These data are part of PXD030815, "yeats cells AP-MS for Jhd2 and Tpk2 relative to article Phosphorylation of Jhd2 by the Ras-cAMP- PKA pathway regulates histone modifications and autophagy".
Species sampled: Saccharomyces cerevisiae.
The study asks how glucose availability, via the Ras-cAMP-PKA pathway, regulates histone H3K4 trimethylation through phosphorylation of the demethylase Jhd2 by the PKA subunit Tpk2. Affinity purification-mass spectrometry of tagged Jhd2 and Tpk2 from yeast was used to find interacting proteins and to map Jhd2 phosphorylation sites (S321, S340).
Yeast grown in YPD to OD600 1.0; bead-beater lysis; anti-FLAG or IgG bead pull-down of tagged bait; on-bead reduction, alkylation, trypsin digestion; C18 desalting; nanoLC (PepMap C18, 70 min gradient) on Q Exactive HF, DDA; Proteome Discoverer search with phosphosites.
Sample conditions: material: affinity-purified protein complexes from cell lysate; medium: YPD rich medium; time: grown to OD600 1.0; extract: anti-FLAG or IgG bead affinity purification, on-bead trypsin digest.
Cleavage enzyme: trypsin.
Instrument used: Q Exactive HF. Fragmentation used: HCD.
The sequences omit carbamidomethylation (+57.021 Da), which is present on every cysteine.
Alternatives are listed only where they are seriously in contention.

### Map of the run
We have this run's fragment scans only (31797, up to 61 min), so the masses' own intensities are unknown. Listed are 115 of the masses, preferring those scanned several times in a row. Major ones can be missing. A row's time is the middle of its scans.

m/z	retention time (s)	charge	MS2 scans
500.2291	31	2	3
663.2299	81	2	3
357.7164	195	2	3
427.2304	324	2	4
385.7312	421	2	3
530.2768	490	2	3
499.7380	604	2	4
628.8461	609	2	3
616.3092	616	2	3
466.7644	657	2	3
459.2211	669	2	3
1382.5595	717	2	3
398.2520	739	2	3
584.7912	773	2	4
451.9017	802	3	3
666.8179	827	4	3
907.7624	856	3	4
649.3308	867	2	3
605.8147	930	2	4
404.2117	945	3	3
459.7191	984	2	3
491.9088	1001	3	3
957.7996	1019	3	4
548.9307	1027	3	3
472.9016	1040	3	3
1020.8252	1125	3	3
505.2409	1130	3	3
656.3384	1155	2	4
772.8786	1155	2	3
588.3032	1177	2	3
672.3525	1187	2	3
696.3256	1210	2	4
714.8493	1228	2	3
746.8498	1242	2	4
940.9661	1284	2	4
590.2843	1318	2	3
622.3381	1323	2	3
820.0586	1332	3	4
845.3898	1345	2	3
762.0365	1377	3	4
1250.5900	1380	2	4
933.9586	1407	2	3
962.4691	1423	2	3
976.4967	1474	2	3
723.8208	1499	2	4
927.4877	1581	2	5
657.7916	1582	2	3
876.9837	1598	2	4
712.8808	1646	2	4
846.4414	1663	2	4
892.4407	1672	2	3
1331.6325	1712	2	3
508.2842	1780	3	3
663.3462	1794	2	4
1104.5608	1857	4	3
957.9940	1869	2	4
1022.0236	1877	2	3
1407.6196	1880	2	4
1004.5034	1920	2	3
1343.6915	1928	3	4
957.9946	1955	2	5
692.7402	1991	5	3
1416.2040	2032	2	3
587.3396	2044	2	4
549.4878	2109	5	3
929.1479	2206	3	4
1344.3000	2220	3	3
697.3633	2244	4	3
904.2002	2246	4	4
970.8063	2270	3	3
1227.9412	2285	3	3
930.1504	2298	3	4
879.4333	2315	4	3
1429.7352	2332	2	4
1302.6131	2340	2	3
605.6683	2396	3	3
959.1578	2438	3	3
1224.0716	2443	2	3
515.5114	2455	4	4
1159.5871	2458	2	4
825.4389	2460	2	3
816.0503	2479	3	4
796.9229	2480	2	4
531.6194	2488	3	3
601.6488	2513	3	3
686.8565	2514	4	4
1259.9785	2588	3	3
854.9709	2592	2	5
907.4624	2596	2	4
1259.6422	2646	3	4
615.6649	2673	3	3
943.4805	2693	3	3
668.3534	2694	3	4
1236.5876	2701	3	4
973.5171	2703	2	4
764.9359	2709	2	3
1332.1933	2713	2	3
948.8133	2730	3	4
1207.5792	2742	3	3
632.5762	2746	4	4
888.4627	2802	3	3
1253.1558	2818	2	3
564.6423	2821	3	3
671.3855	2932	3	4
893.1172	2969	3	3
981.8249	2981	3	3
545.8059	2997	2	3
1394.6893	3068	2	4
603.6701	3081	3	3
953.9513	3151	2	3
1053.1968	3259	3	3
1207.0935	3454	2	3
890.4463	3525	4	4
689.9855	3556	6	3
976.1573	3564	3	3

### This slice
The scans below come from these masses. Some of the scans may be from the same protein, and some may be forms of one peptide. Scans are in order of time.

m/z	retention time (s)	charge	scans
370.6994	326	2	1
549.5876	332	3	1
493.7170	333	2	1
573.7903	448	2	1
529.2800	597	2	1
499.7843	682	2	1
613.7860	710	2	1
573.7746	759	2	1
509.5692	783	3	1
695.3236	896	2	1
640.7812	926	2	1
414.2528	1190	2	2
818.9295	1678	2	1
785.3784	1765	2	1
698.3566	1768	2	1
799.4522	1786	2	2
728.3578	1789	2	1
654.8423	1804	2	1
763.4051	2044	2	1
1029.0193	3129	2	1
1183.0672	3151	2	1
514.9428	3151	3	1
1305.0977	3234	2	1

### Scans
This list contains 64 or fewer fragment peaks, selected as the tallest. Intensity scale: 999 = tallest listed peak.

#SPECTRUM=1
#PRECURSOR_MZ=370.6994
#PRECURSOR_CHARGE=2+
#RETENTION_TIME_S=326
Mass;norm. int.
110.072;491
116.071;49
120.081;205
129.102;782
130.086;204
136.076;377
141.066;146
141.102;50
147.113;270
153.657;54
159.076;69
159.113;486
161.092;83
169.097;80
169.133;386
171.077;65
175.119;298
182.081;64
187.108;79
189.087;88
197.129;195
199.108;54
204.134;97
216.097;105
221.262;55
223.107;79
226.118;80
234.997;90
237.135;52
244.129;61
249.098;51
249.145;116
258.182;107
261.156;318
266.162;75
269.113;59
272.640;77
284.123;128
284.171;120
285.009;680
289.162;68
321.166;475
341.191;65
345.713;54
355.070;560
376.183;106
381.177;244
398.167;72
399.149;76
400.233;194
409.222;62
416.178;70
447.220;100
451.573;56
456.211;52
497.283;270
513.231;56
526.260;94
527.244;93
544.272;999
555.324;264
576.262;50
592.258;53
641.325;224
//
Shortlist:
#1 VPPADNK, high
From: Multifunctional protein URA2 (URA2, P07259)
Matched peaks: y5 544.272 | y1-H2O 129.102 | y6++ 321.166 | a2 169.133 | y2 261.156 | y1 147.113 | PPAD internal 381.177 | y6 641.325 | y1-NH3 130.086 | b2 197.129 | PAD internal 284.123 | y3 376.183 | y4 447.220 | y5-H2O 526.260 | y5-NH3 527.244 | y5++ 272.640 | PADN internal 398.167 | y2-NH3 244.129

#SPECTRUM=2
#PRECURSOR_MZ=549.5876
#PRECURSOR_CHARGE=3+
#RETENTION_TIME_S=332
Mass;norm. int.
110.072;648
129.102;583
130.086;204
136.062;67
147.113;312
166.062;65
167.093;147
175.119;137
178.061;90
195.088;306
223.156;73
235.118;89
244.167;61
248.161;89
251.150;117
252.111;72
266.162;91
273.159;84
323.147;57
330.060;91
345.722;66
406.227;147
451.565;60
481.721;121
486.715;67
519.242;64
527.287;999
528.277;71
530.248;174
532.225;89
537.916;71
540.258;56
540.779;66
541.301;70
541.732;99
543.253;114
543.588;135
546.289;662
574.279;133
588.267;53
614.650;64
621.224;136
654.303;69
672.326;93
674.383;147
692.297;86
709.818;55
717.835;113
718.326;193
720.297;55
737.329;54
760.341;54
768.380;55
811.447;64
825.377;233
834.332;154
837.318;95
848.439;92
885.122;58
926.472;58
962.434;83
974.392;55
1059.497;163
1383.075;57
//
Shortlist:
#1 GHQQHPHGGHGPMNR, high
From: Protein PSP2 (PSP2, P50109)
Matched peaks: immonium H 110.072 | b2 195.088 | y8 825.377 | y13-NH3++ 718.326 | y10++ 530.248 | y10 1059.497 | a2 167.093 | y1 175.119 | p-H2O+++ 543.588 | y5 574.279 | y9++ 481.721 | y9 962.434 | HGG internal 252.111 | y12-NH3++ 654.303 | b3 323.147 | b5 588.267

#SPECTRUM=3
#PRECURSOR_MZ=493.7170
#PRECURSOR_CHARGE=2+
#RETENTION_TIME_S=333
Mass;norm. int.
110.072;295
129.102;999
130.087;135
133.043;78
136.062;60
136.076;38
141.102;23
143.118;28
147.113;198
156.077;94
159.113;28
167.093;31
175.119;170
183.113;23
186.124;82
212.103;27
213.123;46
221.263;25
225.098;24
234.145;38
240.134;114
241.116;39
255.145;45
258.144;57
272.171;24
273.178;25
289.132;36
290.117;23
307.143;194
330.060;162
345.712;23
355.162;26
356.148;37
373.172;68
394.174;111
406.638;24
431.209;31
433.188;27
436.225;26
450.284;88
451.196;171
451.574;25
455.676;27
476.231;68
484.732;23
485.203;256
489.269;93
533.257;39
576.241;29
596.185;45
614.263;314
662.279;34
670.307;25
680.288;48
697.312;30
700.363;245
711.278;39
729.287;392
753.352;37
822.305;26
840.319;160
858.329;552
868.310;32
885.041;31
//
Shortlist:
#1 KEDYGSCK, high
From: Arginine--tRNA ligase, cytoplasmic (YDR341C, Q05506)
Matched peaks: y1-H2O 129.102 | y7 858.329 | y6 729.287 | y5 614.263 | p-NH3++ 485.203 | y1 147.113 | y2 307.143 | y4 451.196 | b7 840.319 | y1-NH3 130.087 | b2-H2O 240.134 | y3 394.174 | immonium C(cam) 133.043 | b3 373.172 | b2 258.144 | b6 680.288 | b2-NH3 241.116 | y6-H2O 711.278 | immonium Y 136.076 | b3-NH3 356.148 | y2-H2O 289.132 | b6-H2O 662.279 | y4-H2O 433.188 | b7-H2O 822.305 | b3-H2O 355.162 | y2-NH3 290.117

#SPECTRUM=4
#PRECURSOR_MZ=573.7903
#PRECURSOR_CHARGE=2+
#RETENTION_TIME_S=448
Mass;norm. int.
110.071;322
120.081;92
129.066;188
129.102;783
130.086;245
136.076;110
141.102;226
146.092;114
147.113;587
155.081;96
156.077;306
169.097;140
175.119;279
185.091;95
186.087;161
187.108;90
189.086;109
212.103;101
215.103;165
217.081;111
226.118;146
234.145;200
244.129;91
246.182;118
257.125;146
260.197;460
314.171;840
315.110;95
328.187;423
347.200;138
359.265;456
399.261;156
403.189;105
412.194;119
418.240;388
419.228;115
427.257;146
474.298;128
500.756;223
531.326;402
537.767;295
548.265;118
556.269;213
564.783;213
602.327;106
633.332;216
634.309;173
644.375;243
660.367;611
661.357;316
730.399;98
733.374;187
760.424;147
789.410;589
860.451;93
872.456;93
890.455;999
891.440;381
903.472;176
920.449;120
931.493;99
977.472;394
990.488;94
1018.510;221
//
Shortlist:
#1 AGQTEELATAR, high
From: Arginine--tRNA ligase, cytoplasmic (YDR341C, Q05506)
Matched peaks: y8 890.455 | ELA internal 314.171 | y6 660.367 | y7 789.410 | y5 531.326 | y4 418.240 | y1 175.119 | y9-H2O++ 500.756 | y9 1018.510 | p-H2O++ 564.783 | b2 129.066 | ATA-H2O internal 226.118 | b3 257.125 | y3 347.200 | ATA internal 244.129

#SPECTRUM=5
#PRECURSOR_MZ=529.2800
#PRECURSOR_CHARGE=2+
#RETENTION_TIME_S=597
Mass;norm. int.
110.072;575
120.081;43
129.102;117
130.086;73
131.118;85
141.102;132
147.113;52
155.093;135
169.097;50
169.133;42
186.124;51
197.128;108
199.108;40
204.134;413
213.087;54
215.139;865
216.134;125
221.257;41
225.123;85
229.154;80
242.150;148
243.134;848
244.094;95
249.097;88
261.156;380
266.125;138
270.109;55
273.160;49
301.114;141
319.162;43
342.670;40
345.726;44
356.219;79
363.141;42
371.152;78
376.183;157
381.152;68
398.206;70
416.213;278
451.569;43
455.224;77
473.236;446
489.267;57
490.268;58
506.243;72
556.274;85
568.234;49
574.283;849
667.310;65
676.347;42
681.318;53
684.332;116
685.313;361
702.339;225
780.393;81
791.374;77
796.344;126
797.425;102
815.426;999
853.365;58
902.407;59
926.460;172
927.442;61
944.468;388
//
Shortlist:
#1 IELQTGPDGK, high
From: Multifunctional protein URA2 (URA2, P07259)
Matched peaks: y8 815.426 | a2 215.139 | y6 574.283 | b2 243.134 | y5 473.236 | y2 204.134 | y9 944.468 | y7-NH3 685.313 | y4 416.213 | y7 702.339 | y9-H2O 926.460 | LQ internal 242.150 | y1-H2O 129.102 | y7-H2O 684.332 | b2-H2O 225.123 | y6-H2O 556.274 | b3 356.219 | y5-H2O 455.224 | y1-NH3 130.086 | y4-H2O 398.206 | y9-NH3 927.442 | GPD internal 270.109 | PD internal 213.087 | y1 147.113 | y2-H2O 186.124 | y3 319.162 | y7-H2O++ 342.670

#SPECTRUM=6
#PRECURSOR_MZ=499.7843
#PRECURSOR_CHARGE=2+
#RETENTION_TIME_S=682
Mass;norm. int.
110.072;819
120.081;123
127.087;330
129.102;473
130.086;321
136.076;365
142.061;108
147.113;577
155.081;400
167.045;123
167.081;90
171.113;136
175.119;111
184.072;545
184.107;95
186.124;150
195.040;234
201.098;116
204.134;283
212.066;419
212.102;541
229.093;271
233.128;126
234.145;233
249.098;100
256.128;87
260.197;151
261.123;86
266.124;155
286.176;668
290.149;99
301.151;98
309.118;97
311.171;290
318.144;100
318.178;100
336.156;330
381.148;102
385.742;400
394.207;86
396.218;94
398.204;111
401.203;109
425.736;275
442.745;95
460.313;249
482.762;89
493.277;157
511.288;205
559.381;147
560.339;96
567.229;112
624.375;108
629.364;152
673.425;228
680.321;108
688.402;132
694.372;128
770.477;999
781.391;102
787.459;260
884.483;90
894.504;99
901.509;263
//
Shortlist:
#1 PNVQNLVSK, high
From: Multifunctional protein URA2 (URA2, P07259)
Matched peaks: y1 147.113 | b2 212.102 | y1-H2O 129.102 | y1-NH3 130.086 | b3 311.171 | y8 901.509 | y7 787.459 | y2 234.145 | y6 688.402 | y5 560.339 | a2 184.107 | y8-NH3++ 442.745 | y8-NH3 884.483

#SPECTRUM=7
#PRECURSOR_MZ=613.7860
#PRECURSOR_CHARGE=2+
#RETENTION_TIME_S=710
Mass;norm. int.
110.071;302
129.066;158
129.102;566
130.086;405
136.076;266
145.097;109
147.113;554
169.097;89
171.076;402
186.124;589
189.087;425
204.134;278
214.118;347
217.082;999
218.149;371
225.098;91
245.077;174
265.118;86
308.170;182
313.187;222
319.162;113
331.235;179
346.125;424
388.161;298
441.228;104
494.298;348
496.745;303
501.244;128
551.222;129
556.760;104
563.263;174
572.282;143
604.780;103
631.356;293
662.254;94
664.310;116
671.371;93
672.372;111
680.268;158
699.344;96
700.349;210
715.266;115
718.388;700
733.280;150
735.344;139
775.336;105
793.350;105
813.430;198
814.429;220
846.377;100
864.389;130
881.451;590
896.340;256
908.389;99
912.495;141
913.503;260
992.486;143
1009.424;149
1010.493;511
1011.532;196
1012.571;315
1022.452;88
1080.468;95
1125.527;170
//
Shortlist:
#1 TDEYSHYLAK, high
From: Multifunctional protein URA2 (URA2, P07259)
Matched peaks: b2 217.082 | y6 718.388 | y7 881.451 | y1-H2O 129.102 | y1 147.113 | y8 1010.493 | a2 189.087 | b3 346.125 | y1-NH3 130.086 | y2 218.149 | y4 494.298 | y8-H2O++ 496.745 | immonium H 110.071 | YSH internal 388.161 | y5 631.356 | immonium Y 136.076 | b7 896.340 | y3 331.235 | y9++ 563.263 | DE internal 245.077 | y9 1125.527 | b6 733.280 | b8 1009.424 | y8-H2O 992.486 | YSHY internal 551.222 | SHYL internal 501.244 | b6-H2O 715.266 | y7++ 441.228 | p-H2O++ 604.780 | b9 1080.468 | SH internal 225.098

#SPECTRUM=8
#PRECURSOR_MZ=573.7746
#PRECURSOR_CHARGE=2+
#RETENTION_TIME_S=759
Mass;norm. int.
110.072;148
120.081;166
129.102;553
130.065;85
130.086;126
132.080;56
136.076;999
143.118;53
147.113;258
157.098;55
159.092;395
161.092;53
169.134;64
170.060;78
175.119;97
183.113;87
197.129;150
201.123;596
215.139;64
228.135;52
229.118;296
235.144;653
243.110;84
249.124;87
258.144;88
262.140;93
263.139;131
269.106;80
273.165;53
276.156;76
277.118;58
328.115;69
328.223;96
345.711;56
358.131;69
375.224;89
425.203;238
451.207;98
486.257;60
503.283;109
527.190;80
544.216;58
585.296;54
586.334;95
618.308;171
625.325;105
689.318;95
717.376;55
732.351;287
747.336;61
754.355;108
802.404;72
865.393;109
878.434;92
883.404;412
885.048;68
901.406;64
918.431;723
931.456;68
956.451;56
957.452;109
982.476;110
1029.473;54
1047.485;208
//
Shortlist:
#1 VEWNDQVEK, high
From: 26S proteasome regulatory subunit RPN9 (RPN9, Q04062)
Matched peaks: y7 918.431 | a2 201.123 | y1-H2O 129.102 | immonium W 159.092 | b2 229.118 | y6 732.351 | y1 147.113 | y8 1047.485 | y5 618.308 | y1-NH3 130.086 | y4 503.283 | y7-NH3++ 451.207 | y3 375.224 | y2-H2O 258.144 | y2 276.156 | y7-NH3 901.406 | y4-NH3 486.257 | WNDQ internal 544.216 | y8-H2O 1029.473

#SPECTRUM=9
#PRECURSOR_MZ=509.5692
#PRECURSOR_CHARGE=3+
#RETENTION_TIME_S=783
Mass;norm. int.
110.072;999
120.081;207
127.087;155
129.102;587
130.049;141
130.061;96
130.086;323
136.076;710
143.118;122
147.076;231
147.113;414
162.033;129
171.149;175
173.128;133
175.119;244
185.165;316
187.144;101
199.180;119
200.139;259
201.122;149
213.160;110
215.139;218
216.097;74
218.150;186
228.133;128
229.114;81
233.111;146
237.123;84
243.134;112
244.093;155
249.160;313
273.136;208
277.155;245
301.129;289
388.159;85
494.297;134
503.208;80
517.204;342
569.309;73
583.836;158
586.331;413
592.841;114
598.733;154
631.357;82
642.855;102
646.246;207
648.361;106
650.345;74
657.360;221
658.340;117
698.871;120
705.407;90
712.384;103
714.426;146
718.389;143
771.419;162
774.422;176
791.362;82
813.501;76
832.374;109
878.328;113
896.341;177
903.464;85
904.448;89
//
Against scan 7, the neutral mass is about 300.13 Da heavier. Recurring here: that scan's y1, y2, y4, y5 and y6. Shifted by that mass: scan 7's b2 to 517.204 (b4 here), b3 to 646.246 (b5 here).
Shortlist:
#1 HYTDEYSHYLAK, high
From: Multifunctional protein URA2 (URA2, P07259)
Matched peaks: immonium H 110.072 | immonium Y 136.076 | y1-H2O 129.102 | y1 147.113 | b4 517.204 | y1-NH3 130.086 | b2 301.129 | y2-H2O 200.139 | a2 273.136 | b5 646.246 | y2 218.150 | b7 896.341 | b9++ 598.733 | y2-NH3 201.122 | y6 718.389 | y4 494.297 | b7-H2O 878.328 | YSH internal 388.159 | y5 631.357

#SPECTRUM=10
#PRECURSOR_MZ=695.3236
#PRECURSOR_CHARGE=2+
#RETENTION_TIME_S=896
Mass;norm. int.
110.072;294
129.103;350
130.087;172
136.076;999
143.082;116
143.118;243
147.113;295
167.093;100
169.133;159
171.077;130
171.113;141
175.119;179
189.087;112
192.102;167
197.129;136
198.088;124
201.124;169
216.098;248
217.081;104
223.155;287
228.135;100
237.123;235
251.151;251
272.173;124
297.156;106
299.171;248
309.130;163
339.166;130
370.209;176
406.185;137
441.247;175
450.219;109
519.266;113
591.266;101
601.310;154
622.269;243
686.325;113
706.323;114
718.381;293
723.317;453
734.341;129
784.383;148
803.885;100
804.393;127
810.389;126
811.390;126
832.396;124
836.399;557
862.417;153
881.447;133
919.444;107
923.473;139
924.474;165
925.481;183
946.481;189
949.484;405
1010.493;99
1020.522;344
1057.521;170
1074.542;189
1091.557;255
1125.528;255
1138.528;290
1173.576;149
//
Compared with scan 7, this peptide measures about 163.08 Da heavier. The peaks in common include scan 7's y1, y6, y7, y8 and y9.
Shortlist:
#1 YTDEYSHYLAK, fairly high
From: Multifunctional protein URA2 (URA2, P07259)
Matched peaks: immonium Y 136.076 | y1-H2O 129.103 | y1 147.113 | immonium H 110.072 | y6 718.381 | y9 1125.528 | b10++ 622.269 | a2 237.123 | y1-NH3 130.087 | y2-NH3 201.124 | y7 881.447 | p-H2O++ 686.325 | y8 1010.493

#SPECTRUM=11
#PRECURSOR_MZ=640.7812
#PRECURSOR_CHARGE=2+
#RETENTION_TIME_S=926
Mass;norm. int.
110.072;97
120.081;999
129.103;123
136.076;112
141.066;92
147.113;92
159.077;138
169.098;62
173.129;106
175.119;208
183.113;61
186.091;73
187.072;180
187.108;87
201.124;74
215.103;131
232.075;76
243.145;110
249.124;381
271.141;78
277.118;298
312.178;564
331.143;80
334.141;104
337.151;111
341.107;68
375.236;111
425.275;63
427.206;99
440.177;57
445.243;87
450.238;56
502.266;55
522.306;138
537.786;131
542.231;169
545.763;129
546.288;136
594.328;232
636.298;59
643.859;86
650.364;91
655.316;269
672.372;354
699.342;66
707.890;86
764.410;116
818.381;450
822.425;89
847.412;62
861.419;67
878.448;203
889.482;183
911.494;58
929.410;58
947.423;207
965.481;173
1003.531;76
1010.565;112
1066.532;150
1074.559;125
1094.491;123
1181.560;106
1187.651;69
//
Shortlist:
#1 GEFEYIDDHR, high
From: Small ribosomal subunit protein uS8A (RPS22A, P0C0W1) (or a close relative)
Matched peaks: immonium F 120.081 | y2 312.178 | y6 818.381 | EF-CO internal 249.124 | EF internal 277.118 | y5 655.316 | y1 175.119 | y7 947.423 | b2 187.072 | y4 542.231 | a2 159.077 | y8 1094.491 | immonium Y 136.076 | b3 334.141 | y3 427.206 | immonium H 110.072 | y7-H2O 929.410

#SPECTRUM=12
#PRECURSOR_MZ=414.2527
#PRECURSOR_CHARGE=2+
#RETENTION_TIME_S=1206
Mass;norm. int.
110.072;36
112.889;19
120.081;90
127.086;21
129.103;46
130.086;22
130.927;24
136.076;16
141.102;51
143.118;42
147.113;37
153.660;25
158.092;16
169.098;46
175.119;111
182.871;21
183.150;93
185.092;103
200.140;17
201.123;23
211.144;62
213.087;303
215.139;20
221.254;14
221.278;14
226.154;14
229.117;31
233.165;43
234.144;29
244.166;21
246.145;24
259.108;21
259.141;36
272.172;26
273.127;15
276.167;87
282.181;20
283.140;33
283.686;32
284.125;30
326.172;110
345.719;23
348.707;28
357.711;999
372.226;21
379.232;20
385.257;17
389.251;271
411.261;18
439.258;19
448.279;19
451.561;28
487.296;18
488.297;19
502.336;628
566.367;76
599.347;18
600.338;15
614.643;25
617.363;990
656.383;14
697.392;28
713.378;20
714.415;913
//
Shortlist:
#1 IPDILTR, high
From: Arginine--tRNA ligase, cytoplasmic (YDR341C, Q05506)
Matched peaks: y6++ 357.711 | y5 617.363 | y6 714.415 | y4 502.336 | PD internal 213.087 | y3 389.251 | y1 175.119 | b3 326.172 | PD-CO internal 185.092 | a2 183.150 | y2 276.167 | b2 211.144 | y2-NH3 259.141 | DI internal 229.117 | y6-NH3 697.392 | y6-H2O++ 348.707 | DI-CO internal 201.123 | y3-NH3 372.226 | LT internal 215.139 | b4 439.258 | a4 411.261 | y5-H2O 599.347 | y1-NH3 158.092 | y5-NH3 600.338

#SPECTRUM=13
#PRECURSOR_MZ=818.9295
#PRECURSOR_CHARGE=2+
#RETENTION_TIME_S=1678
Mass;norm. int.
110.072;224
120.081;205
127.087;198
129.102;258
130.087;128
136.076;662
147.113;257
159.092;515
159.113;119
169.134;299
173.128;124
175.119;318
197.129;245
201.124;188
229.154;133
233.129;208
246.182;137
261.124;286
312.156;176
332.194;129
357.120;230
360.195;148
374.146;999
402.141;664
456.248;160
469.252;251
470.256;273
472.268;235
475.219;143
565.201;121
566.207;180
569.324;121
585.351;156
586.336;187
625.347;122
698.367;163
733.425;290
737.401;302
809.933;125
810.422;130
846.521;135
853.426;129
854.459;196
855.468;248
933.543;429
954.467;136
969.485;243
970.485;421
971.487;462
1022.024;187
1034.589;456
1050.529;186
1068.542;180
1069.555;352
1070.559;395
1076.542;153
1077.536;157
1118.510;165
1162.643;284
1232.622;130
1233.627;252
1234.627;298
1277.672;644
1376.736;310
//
Shortlist:
#1 YPVDQTSLSSGTLIR, high
From: Putative glucokinase-2 (EMI2, Q04409)
Matched peaks: immonium Y 136.076 | y12 1277.672 | y10 1034.589 | y9 933.543 | y1 175.119 | y13 1376.736 | y14++ 737.401 | y7 733.425 | b2 261.124 | y11 1162.643 | a2 233.129 | PVD internal 312.156 | b11-NH3 1118.510 | b3 360.195 | b4 475.219 | p-NH3++ 810.422 | a3 332.194 | p-H2O++ 809.933

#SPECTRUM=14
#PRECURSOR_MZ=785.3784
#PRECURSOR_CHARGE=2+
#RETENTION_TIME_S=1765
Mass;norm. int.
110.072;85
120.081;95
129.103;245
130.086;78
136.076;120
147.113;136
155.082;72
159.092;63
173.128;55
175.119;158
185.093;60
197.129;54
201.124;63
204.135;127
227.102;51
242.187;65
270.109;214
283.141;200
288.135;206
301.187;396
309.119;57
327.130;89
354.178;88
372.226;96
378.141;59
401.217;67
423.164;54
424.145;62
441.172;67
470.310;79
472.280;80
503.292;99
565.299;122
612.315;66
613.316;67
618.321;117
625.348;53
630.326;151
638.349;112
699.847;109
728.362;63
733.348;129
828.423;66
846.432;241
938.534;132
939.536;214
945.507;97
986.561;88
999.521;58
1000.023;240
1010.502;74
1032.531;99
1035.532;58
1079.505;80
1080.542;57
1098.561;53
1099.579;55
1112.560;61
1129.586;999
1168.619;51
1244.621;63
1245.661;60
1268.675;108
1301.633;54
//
Shortlist:
#1 NGPGDPSVLDDLSQR, high
From: Multifunctional protein URA2 (URA2, P07259)
Matched peaks: y10 1129.586 | y7 846.432 | PGD internal 270.109 | y1 175.119 | y6 733.348 | y10++ 565.299 | y5 618.321 | y13++ 699.847 | y4 503.292 | y9 1032.531 | y8 945.507 | GPGD internal 327.130 | b5 441.172 | y7-H2O 828.423 | y14++ 728.362 | y11 1244.621 | b5-NH3 424.145 | y10-NH3 1112.560 | b4-NH3 309.119 | b5-H2O 423.164 | y12 1301.633

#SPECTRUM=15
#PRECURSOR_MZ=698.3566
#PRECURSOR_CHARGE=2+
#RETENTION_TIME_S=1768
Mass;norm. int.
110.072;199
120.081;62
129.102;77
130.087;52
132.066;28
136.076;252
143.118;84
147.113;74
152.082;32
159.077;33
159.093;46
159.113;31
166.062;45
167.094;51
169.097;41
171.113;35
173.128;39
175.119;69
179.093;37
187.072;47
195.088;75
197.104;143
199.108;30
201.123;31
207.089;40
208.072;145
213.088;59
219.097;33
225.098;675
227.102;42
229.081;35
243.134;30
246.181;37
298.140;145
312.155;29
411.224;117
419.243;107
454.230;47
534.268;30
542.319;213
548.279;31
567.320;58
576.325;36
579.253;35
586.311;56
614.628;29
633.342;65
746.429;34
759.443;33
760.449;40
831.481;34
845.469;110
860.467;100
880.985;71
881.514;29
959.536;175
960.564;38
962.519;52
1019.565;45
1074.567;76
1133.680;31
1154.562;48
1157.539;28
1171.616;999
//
Shortlist:
#1 SHPDVNIVDLMR, high
From: Arginine--tRNA ligase, cytoplasmic (YDR341C, Q05506)
Matched peaks: y10 1171.616 | b2 225.098 | immonium H 110.072 | y8 959.536 | a2 197.104 | y3 419.243 | y7 860.467 | y9 1074.567 | y1 175.119 | y5 633.342 | PD internal 213.088 | y10++ 586.311 | b2-H2O 207.089 | y6 746.429 | y4 534.268 | PDV internal 312.155

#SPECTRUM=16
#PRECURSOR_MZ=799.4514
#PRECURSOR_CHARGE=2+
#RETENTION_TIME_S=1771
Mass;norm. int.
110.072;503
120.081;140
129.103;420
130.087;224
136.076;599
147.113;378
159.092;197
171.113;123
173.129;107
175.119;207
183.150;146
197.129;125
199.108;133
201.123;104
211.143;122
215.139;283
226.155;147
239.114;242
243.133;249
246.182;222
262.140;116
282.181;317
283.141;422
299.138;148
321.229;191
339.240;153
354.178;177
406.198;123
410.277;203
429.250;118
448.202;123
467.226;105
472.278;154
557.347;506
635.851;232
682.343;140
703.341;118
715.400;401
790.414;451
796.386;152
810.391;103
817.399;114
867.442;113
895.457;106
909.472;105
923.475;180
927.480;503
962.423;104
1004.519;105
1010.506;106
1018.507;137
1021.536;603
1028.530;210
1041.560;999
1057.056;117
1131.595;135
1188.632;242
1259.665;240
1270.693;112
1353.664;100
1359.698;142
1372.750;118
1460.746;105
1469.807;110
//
Shortlist:
#1 KPIAFPGGLLEDNVK, high
From: Multifunctional protein URA2 (URA2, P07259)
Matched peaks: y10 1041.560 | b5 557.347 | y9-NH3 927.480 | y1-H2O 129.103 | y1 147.113 | PIA internal 282.181 | y11 1188.632 | y12 1259.665 | y1-NH3 130.087 | y2 246.182 | b4 410.277 | b3-H2O 321.229 | b3 339.240 | b2 226.155 | immonium F 120.081 | PIAF internal 429.250 | y13 1372.750 | y14 1469.807

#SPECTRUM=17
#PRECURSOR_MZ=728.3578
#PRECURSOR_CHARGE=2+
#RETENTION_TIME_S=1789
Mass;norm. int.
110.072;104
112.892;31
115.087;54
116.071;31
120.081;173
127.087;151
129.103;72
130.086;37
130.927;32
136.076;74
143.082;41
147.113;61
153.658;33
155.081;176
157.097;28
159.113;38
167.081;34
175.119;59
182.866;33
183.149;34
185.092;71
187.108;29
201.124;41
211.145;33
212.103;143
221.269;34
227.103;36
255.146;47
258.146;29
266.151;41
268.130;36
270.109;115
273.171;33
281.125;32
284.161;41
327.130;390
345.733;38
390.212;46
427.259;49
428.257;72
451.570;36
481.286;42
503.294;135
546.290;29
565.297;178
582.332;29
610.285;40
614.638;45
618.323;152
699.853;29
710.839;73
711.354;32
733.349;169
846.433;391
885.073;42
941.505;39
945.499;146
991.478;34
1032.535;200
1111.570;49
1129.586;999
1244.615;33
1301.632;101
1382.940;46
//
Compared with scan 14, this peptide measures about 114.04 Da lighter. The peaks in common include scan 14's y7, y8, y9, y10, y10++, y11, y12 and y13++. Shifted by that mass: that scan's b5 to 327.130 (b4 here).
Shortlist:
#1 GPGDPSVLDDLSQR, high
From: Multifunctional protein URA2 (URA2, P07259)
Matched peaks: y10 1129.586 | y7 846.433 | b4 327.130 | y9 1032.535 | y10++ 565.297 | b2 155.081 | y6 733.349 | y5 618.323 | a2 127.087 | y8 945.499 | b3 212.103 | y4 503.294 | PGD internal 270.109 | y12 1301.632 | PS internal 185.092 | y1 175.119 | y10-H2O 1111.570 | y3 390.212 | LS internal 201.124 | PSV internal 284.161 | PSV-H2O internal 266.151 | b7 610.285 | SV-CO internal 159.113 | PS-H2O internal 167.081 | y11 1244.615 | SV internal 187.108 | y13++ 699.853 | PS-CO internal 157.097

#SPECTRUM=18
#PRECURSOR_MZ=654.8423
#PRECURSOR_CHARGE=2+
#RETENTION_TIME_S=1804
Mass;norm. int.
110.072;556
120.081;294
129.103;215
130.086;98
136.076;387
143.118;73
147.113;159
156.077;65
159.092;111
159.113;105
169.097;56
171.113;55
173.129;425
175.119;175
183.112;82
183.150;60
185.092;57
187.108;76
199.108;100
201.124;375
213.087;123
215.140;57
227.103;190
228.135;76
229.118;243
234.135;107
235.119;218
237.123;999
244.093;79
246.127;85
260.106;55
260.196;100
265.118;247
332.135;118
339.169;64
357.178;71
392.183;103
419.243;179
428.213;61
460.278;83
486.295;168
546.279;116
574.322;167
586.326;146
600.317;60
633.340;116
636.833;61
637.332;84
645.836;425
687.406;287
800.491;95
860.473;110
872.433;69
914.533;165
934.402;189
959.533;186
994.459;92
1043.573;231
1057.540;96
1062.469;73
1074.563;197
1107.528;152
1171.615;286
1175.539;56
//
Against scan 15, the neutral mass is about 87.03 Da lighter. The peaks in common include that scan's y1, y3, y5, y7, y8, y9 and y10.
Shortlist:
#1 HPDVNIVDLMR, high
From: Arginine--tRNA ligase, cytoplasmic (YDR341C, Q05506)
Matched peaks: immonium H 110.072 | p-H2O++ 645.836 | y10 1171.615 | b2 235.119 | y9 1074.563 | y8 959.533 | y3 419.243 | y1 175.119 | b3-H2O 332.135 | y5 633.340 | y7 860.473 | y9-NH3 1057.540 | b8-H2O 872.433
Further peaks fit a co-eluting peptide: TYENILNAELK, 2+, precursor 654.35. Ions: y1 147.113 | y2 260.196 | b2 265.118 | y4 460.278 | y5 574.322 | y6 687.406 | y7 800.491 | y8 914.533 | y9 1043.573

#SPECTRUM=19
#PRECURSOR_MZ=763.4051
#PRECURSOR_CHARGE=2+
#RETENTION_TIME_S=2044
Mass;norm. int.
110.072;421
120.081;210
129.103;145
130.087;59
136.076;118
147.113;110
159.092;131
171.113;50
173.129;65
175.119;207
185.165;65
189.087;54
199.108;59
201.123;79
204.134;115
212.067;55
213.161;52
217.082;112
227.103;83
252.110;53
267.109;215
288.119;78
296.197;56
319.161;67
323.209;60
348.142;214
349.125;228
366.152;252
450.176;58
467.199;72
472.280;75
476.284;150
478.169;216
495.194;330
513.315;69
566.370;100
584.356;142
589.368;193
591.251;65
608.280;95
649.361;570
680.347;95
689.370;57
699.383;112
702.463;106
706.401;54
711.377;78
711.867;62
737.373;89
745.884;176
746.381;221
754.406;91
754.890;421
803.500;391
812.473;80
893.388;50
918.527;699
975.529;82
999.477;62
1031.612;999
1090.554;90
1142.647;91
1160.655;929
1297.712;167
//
Shortlist:
#1 NNHEIDTILSTLR, high
From: 26S proteasome regulatory subunit RPN9 (RPN9, Q04062)
Matched peaks: y9 1031.612 | y10 1160.655 | y8 918.527 | y11++ 649.361 | p-NH3++ 754.890 | immonium H 110.072 | y7 803.500 | b4 495.194 | b3 366.152 | b3-NH3 349.125 | b4-NH3 478.169 | HE internal 267.109 | b3-H2O 348.142 | y1 175.119 | y5 589.368 | y11 1297.712 | y4 476.284 | DT internal 217.082 | b5 608.280 | y10-H2O 1142.647 | p-H2O++ 754.406 | LS internal 201.123 | a4 467.199 | b5-NH3 591.251 | LS-CO internal 173.129 | b2-NH3 212.067 | ST internal 189.087 | NH internal 252.110

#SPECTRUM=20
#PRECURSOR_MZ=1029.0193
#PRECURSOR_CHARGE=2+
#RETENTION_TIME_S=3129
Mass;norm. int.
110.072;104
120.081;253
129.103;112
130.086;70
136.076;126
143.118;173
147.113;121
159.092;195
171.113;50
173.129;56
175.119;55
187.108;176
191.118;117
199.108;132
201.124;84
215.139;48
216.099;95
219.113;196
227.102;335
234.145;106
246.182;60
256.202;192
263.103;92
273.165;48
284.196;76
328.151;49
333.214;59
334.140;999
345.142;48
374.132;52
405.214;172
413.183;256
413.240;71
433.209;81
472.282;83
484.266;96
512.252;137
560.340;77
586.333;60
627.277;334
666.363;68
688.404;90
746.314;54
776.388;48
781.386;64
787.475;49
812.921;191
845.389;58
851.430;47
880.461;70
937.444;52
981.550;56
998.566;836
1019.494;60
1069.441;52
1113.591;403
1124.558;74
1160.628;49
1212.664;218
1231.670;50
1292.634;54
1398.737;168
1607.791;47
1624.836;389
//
Compared with scan 6, the neutral mass is about 1058.47 Da heavier. Recurring here: scan 6's y1, y2, y5, y6 and y7.
Shortlist:
#1 AFDVPEWVDPNVQNLVSK, high
From: Multifunctional protein URA2 (URA2, P07259)
Matched peaks: b3 334.140 | y9 998.566 | y10 1113.591 | y14 1624.836 | PE internal 227.102 | PEWVD internal 627.277 | PEW internal 413.183 | immonium F 120.081 | y11 1212.664 | b2 219.113 | immonium W 159.092 | y14++ 812.921 | VS internal 187.108 | a4 405.214 | y12 1398.737 | b5-H2O 512.252 | PE-CO internal 199.108 | y1 147.113 | a2 191.118 | y1-H2O 129.103 | y2 234.145 | FD internal 263.103 | y6 688.404 | b4 433.209 | y5 560.340 | y1-NH3 130.086 | PNVQNL internal 666.363 | y3 333.214 | b7 845.389 | y7 787.475

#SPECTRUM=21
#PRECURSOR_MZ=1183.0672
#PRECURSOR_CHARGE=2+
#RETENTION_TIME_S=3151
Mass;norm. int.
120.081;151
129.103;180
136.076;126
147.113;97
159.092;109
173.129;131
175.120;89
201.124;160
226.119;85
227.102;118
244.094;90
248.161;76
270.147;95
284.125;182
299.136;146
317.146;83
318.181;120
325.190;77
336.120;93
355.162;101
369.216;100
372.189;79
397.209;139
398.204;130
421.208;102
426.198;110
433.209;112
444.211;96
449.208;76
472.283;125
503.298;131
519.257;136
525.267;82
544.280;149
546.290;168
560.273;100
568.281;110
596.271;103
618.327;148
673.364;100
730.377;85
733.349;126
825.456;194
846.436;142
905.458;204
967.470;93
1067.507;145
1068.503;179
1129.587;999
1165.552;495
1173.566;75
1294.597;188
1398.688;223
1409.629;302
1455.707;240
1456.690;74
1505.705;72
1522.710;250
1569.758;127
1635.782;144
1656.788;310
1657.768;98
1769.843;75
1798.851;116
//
Relative to scan 14, this peptide measures about 795.38 Da heavier. Shared peaks include that scan's y1, y4, y5, y6, y7 and y10.
Shortlist:
#1 YDGLFISNGPGDPSVLDDLSQR, high
From: Multifunctional protein URA2 (URA2, P07259)
Matched peaks: y10 1129.587 | y16 1656.788 | y14 1455.707 | y13 1398.688 | immonium F 120.081 | y5 618.327 | y7 846.436 | y4 503.298 | y15 1569.758 | y6 733.349 | immonium Y 136.076 | GLF internal 318.181 | DGLF internal 433.209 | a5 568.281 | b5 596.271 | a4 421.208 | DLSQ internal 444.211 | b3 336.120 | b9 967.470 | y1 175.120 | ISNG internal 372.189 | b4 449.208 | y17 1769.843

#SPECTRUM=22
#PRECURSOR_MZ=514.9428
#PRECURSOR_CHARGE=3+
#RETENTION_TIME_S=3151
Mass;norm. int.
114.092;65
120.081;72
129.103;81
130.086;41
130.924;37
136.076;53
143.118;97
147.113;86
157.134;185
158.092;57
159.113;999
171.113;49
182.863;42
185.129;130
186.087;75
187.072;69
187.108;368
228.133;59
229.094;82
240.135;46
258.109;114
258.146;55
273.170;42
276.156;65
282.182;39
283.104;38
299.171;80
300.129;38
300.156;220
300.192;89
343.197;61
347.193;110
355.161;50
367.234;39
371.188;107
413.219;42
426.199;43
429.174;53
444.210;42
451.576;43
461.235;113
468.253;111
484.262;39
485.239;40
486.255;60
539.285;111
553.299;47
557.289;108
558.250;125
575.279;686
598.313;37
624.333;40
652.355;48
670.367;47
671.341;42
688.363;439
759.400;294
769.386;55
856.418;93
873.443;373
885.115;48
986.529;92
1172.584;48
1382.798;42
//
Shortlist:
#1 SVLADALNAINNAEK, high
From: Small ribosomal subunit protein uS8A (RPS22A, P0C0W1) (or a close relative)
Matched peaks: a2 159.113 | y5 575.279 | y6 688.363 | y8 873.443 | b2 187.108 | y7 759.400 | LAD internal 300.156 | LA-CO internal 157.134 | LA internal 185.129 | y5-NH3 558.250 | ADA internal 258.109 | y4 461.235 | b6-H2O 539.285 | y3 347.193 | b6 557.289 | y8-NH3 856.418 | y9 986.529 | b3 300.192 | y1 147.113 | NN internal 229.094 | y1-H2O 129.103 | ALN internal 299.171 | NA internal 186.087 | AD internal 187.072 | y2 276.156 | b5 486.255 | LN internal 228.133 | NA-CO internal 158.092 | y2-H2O 258.146 | NNAE internal 429.174 | y11 1172.584 | y4-NH3 444.210 | y6-NH3 671.341 | y1-NH3 130.086 | b3-H2O 282.182 | NNA internal 300.129

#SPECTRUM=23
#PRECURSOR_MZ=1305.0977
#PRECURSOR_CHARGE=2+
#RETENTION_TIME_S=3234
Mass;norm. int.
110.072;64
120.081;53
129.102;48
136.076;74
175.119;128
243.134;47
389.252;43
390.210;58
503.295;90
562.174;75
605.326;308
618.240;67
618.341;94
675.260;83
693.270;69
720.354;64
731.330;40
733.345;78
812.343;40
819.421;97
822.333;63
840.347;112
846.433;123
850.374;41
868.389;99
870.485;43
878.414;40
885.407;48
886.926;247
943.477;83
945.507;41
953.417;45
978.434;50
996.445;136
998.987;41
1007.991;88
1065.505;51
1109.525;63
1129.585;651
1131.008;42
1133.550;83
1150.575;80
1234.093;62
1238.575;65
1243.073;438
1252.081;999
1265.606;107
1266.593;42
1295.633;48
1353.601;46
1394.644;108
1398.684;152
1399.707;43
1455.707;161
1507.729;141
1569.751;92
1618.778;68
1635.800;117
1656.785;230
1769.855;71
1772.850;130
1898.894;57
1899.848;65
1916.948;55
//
Compared with scan 21, the neutral mass is about 244.06 Da heavier. The peaks in common include that scan's y6, y7, y10, y13, y14, y15, y16 and y17. Moved by the same mass: that scan's b4 to 693.270 (b6 here), b5 to 840.347 (b7 here).
Shortlist:
#1 EDYDGLFISNGPGDPSVLDDLSQR, high
From: Multifunctional protein URA2 (URA2, P07259)
Matched peaks: y10 1129.585 | y16 1656.785 | y14 1455.707 | y13 1398.684 | y1 175.119 | y7 846.433 | b7 840.347 | y15 1569.751 | y4 503.295 | b6-H2O 675.260 | y6 733.345 | b5-H2O 562.174 | immonium Y 136.076 | y17 1769.855 | b6 693.270 | b7-H2O 822.333 | y3 390.210 | y18 1916.948 | immonium F 120.081 | b8 953.417 | y8 945.507 | a7 812.343

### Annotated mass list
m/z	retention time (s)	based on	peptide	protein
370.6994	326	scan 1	VPPADNK	URA2
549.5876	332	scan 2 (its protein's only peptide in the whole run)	GHQQHPHGGHGPMNR	PSP2 (rests on one peptide)
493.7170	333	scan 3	KEDYGSCK	YDR341C
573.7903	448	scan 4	AGQTEELATAR	YDR341C
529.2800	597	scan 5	IELQTGPDGK	URA2
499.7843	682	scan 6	PNVQNLVSK	URA2
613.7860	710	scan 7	TDEYSHYLAK	URA2
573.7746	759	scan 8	VEWNDQVEK	RPN9
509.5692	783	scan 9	HYTDEYSHYLAK	URA2
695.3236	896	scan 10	YTDEYSHYLAK	URA2
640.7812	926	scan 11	GEFEYIDDHR	RPS22A (or a close relative)
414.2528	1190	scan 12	IPDILTR	YDR341C
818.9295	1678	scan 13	YPVDQTSLSSGTLIR	EMI2
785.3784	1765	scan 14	NGPGDPSVLDDLSQR	URA2
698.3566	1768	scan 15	SHPDVNIVDLMR	YDR341C
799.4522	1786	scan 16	KPIAFPGGLLEDNVK	URA2
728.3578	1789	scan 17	GPGDPSVLDDLSQR	URA2
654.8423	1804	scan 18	HPDVNIVDLMR	YDR341C
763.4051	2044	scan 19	NNHEIDTILSTLR	RPN9
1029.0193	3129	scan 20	AFDVPEWVDPNVQNLVSK	URA2
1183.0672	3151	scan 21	YDGLFISNGPGDPSVLDDLSQR	URA2
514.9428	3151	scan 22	SVLADALNAINNAEK	RPS22A (or a close relative)
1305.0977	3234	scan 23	EDYDGLFISNGPGDPSVLDDLSQR	URA2

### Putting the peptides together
- Scans 1, 5, 6, 7, 9, 10, 14, 16, 17, 20, 21 and 23: 12 peptides of Multifunctional protein URA2 (URA2, P07259). These scans cover residues 113-124, 181-198, 208-214, 216-225, 263-286 and 417-431 of its 2214 residues.
- Scans 3, 4, 12, 15 and 18: 5 peptides of Arginine--tRNA ligase, cytoplasmic (YDR341C, Q05506). These scans cover residues 25-36, 124-138 and 571-581 of its 607 residues.
- Scans 8 and 19: 2 peptides of 26S proteasome regulatory subunit RPN9 (RPN9, Q04062). These scans cover residues 3-15 and 371-379 of its 393 residues.
- Scans 11 and 22: 2 peptides of Small ribosomal subunit protein uS8A (RPS22A, P0C0W1). These scans cover residues 5-19 and 48-57 of its 130 residues. Each could also come from a close relative.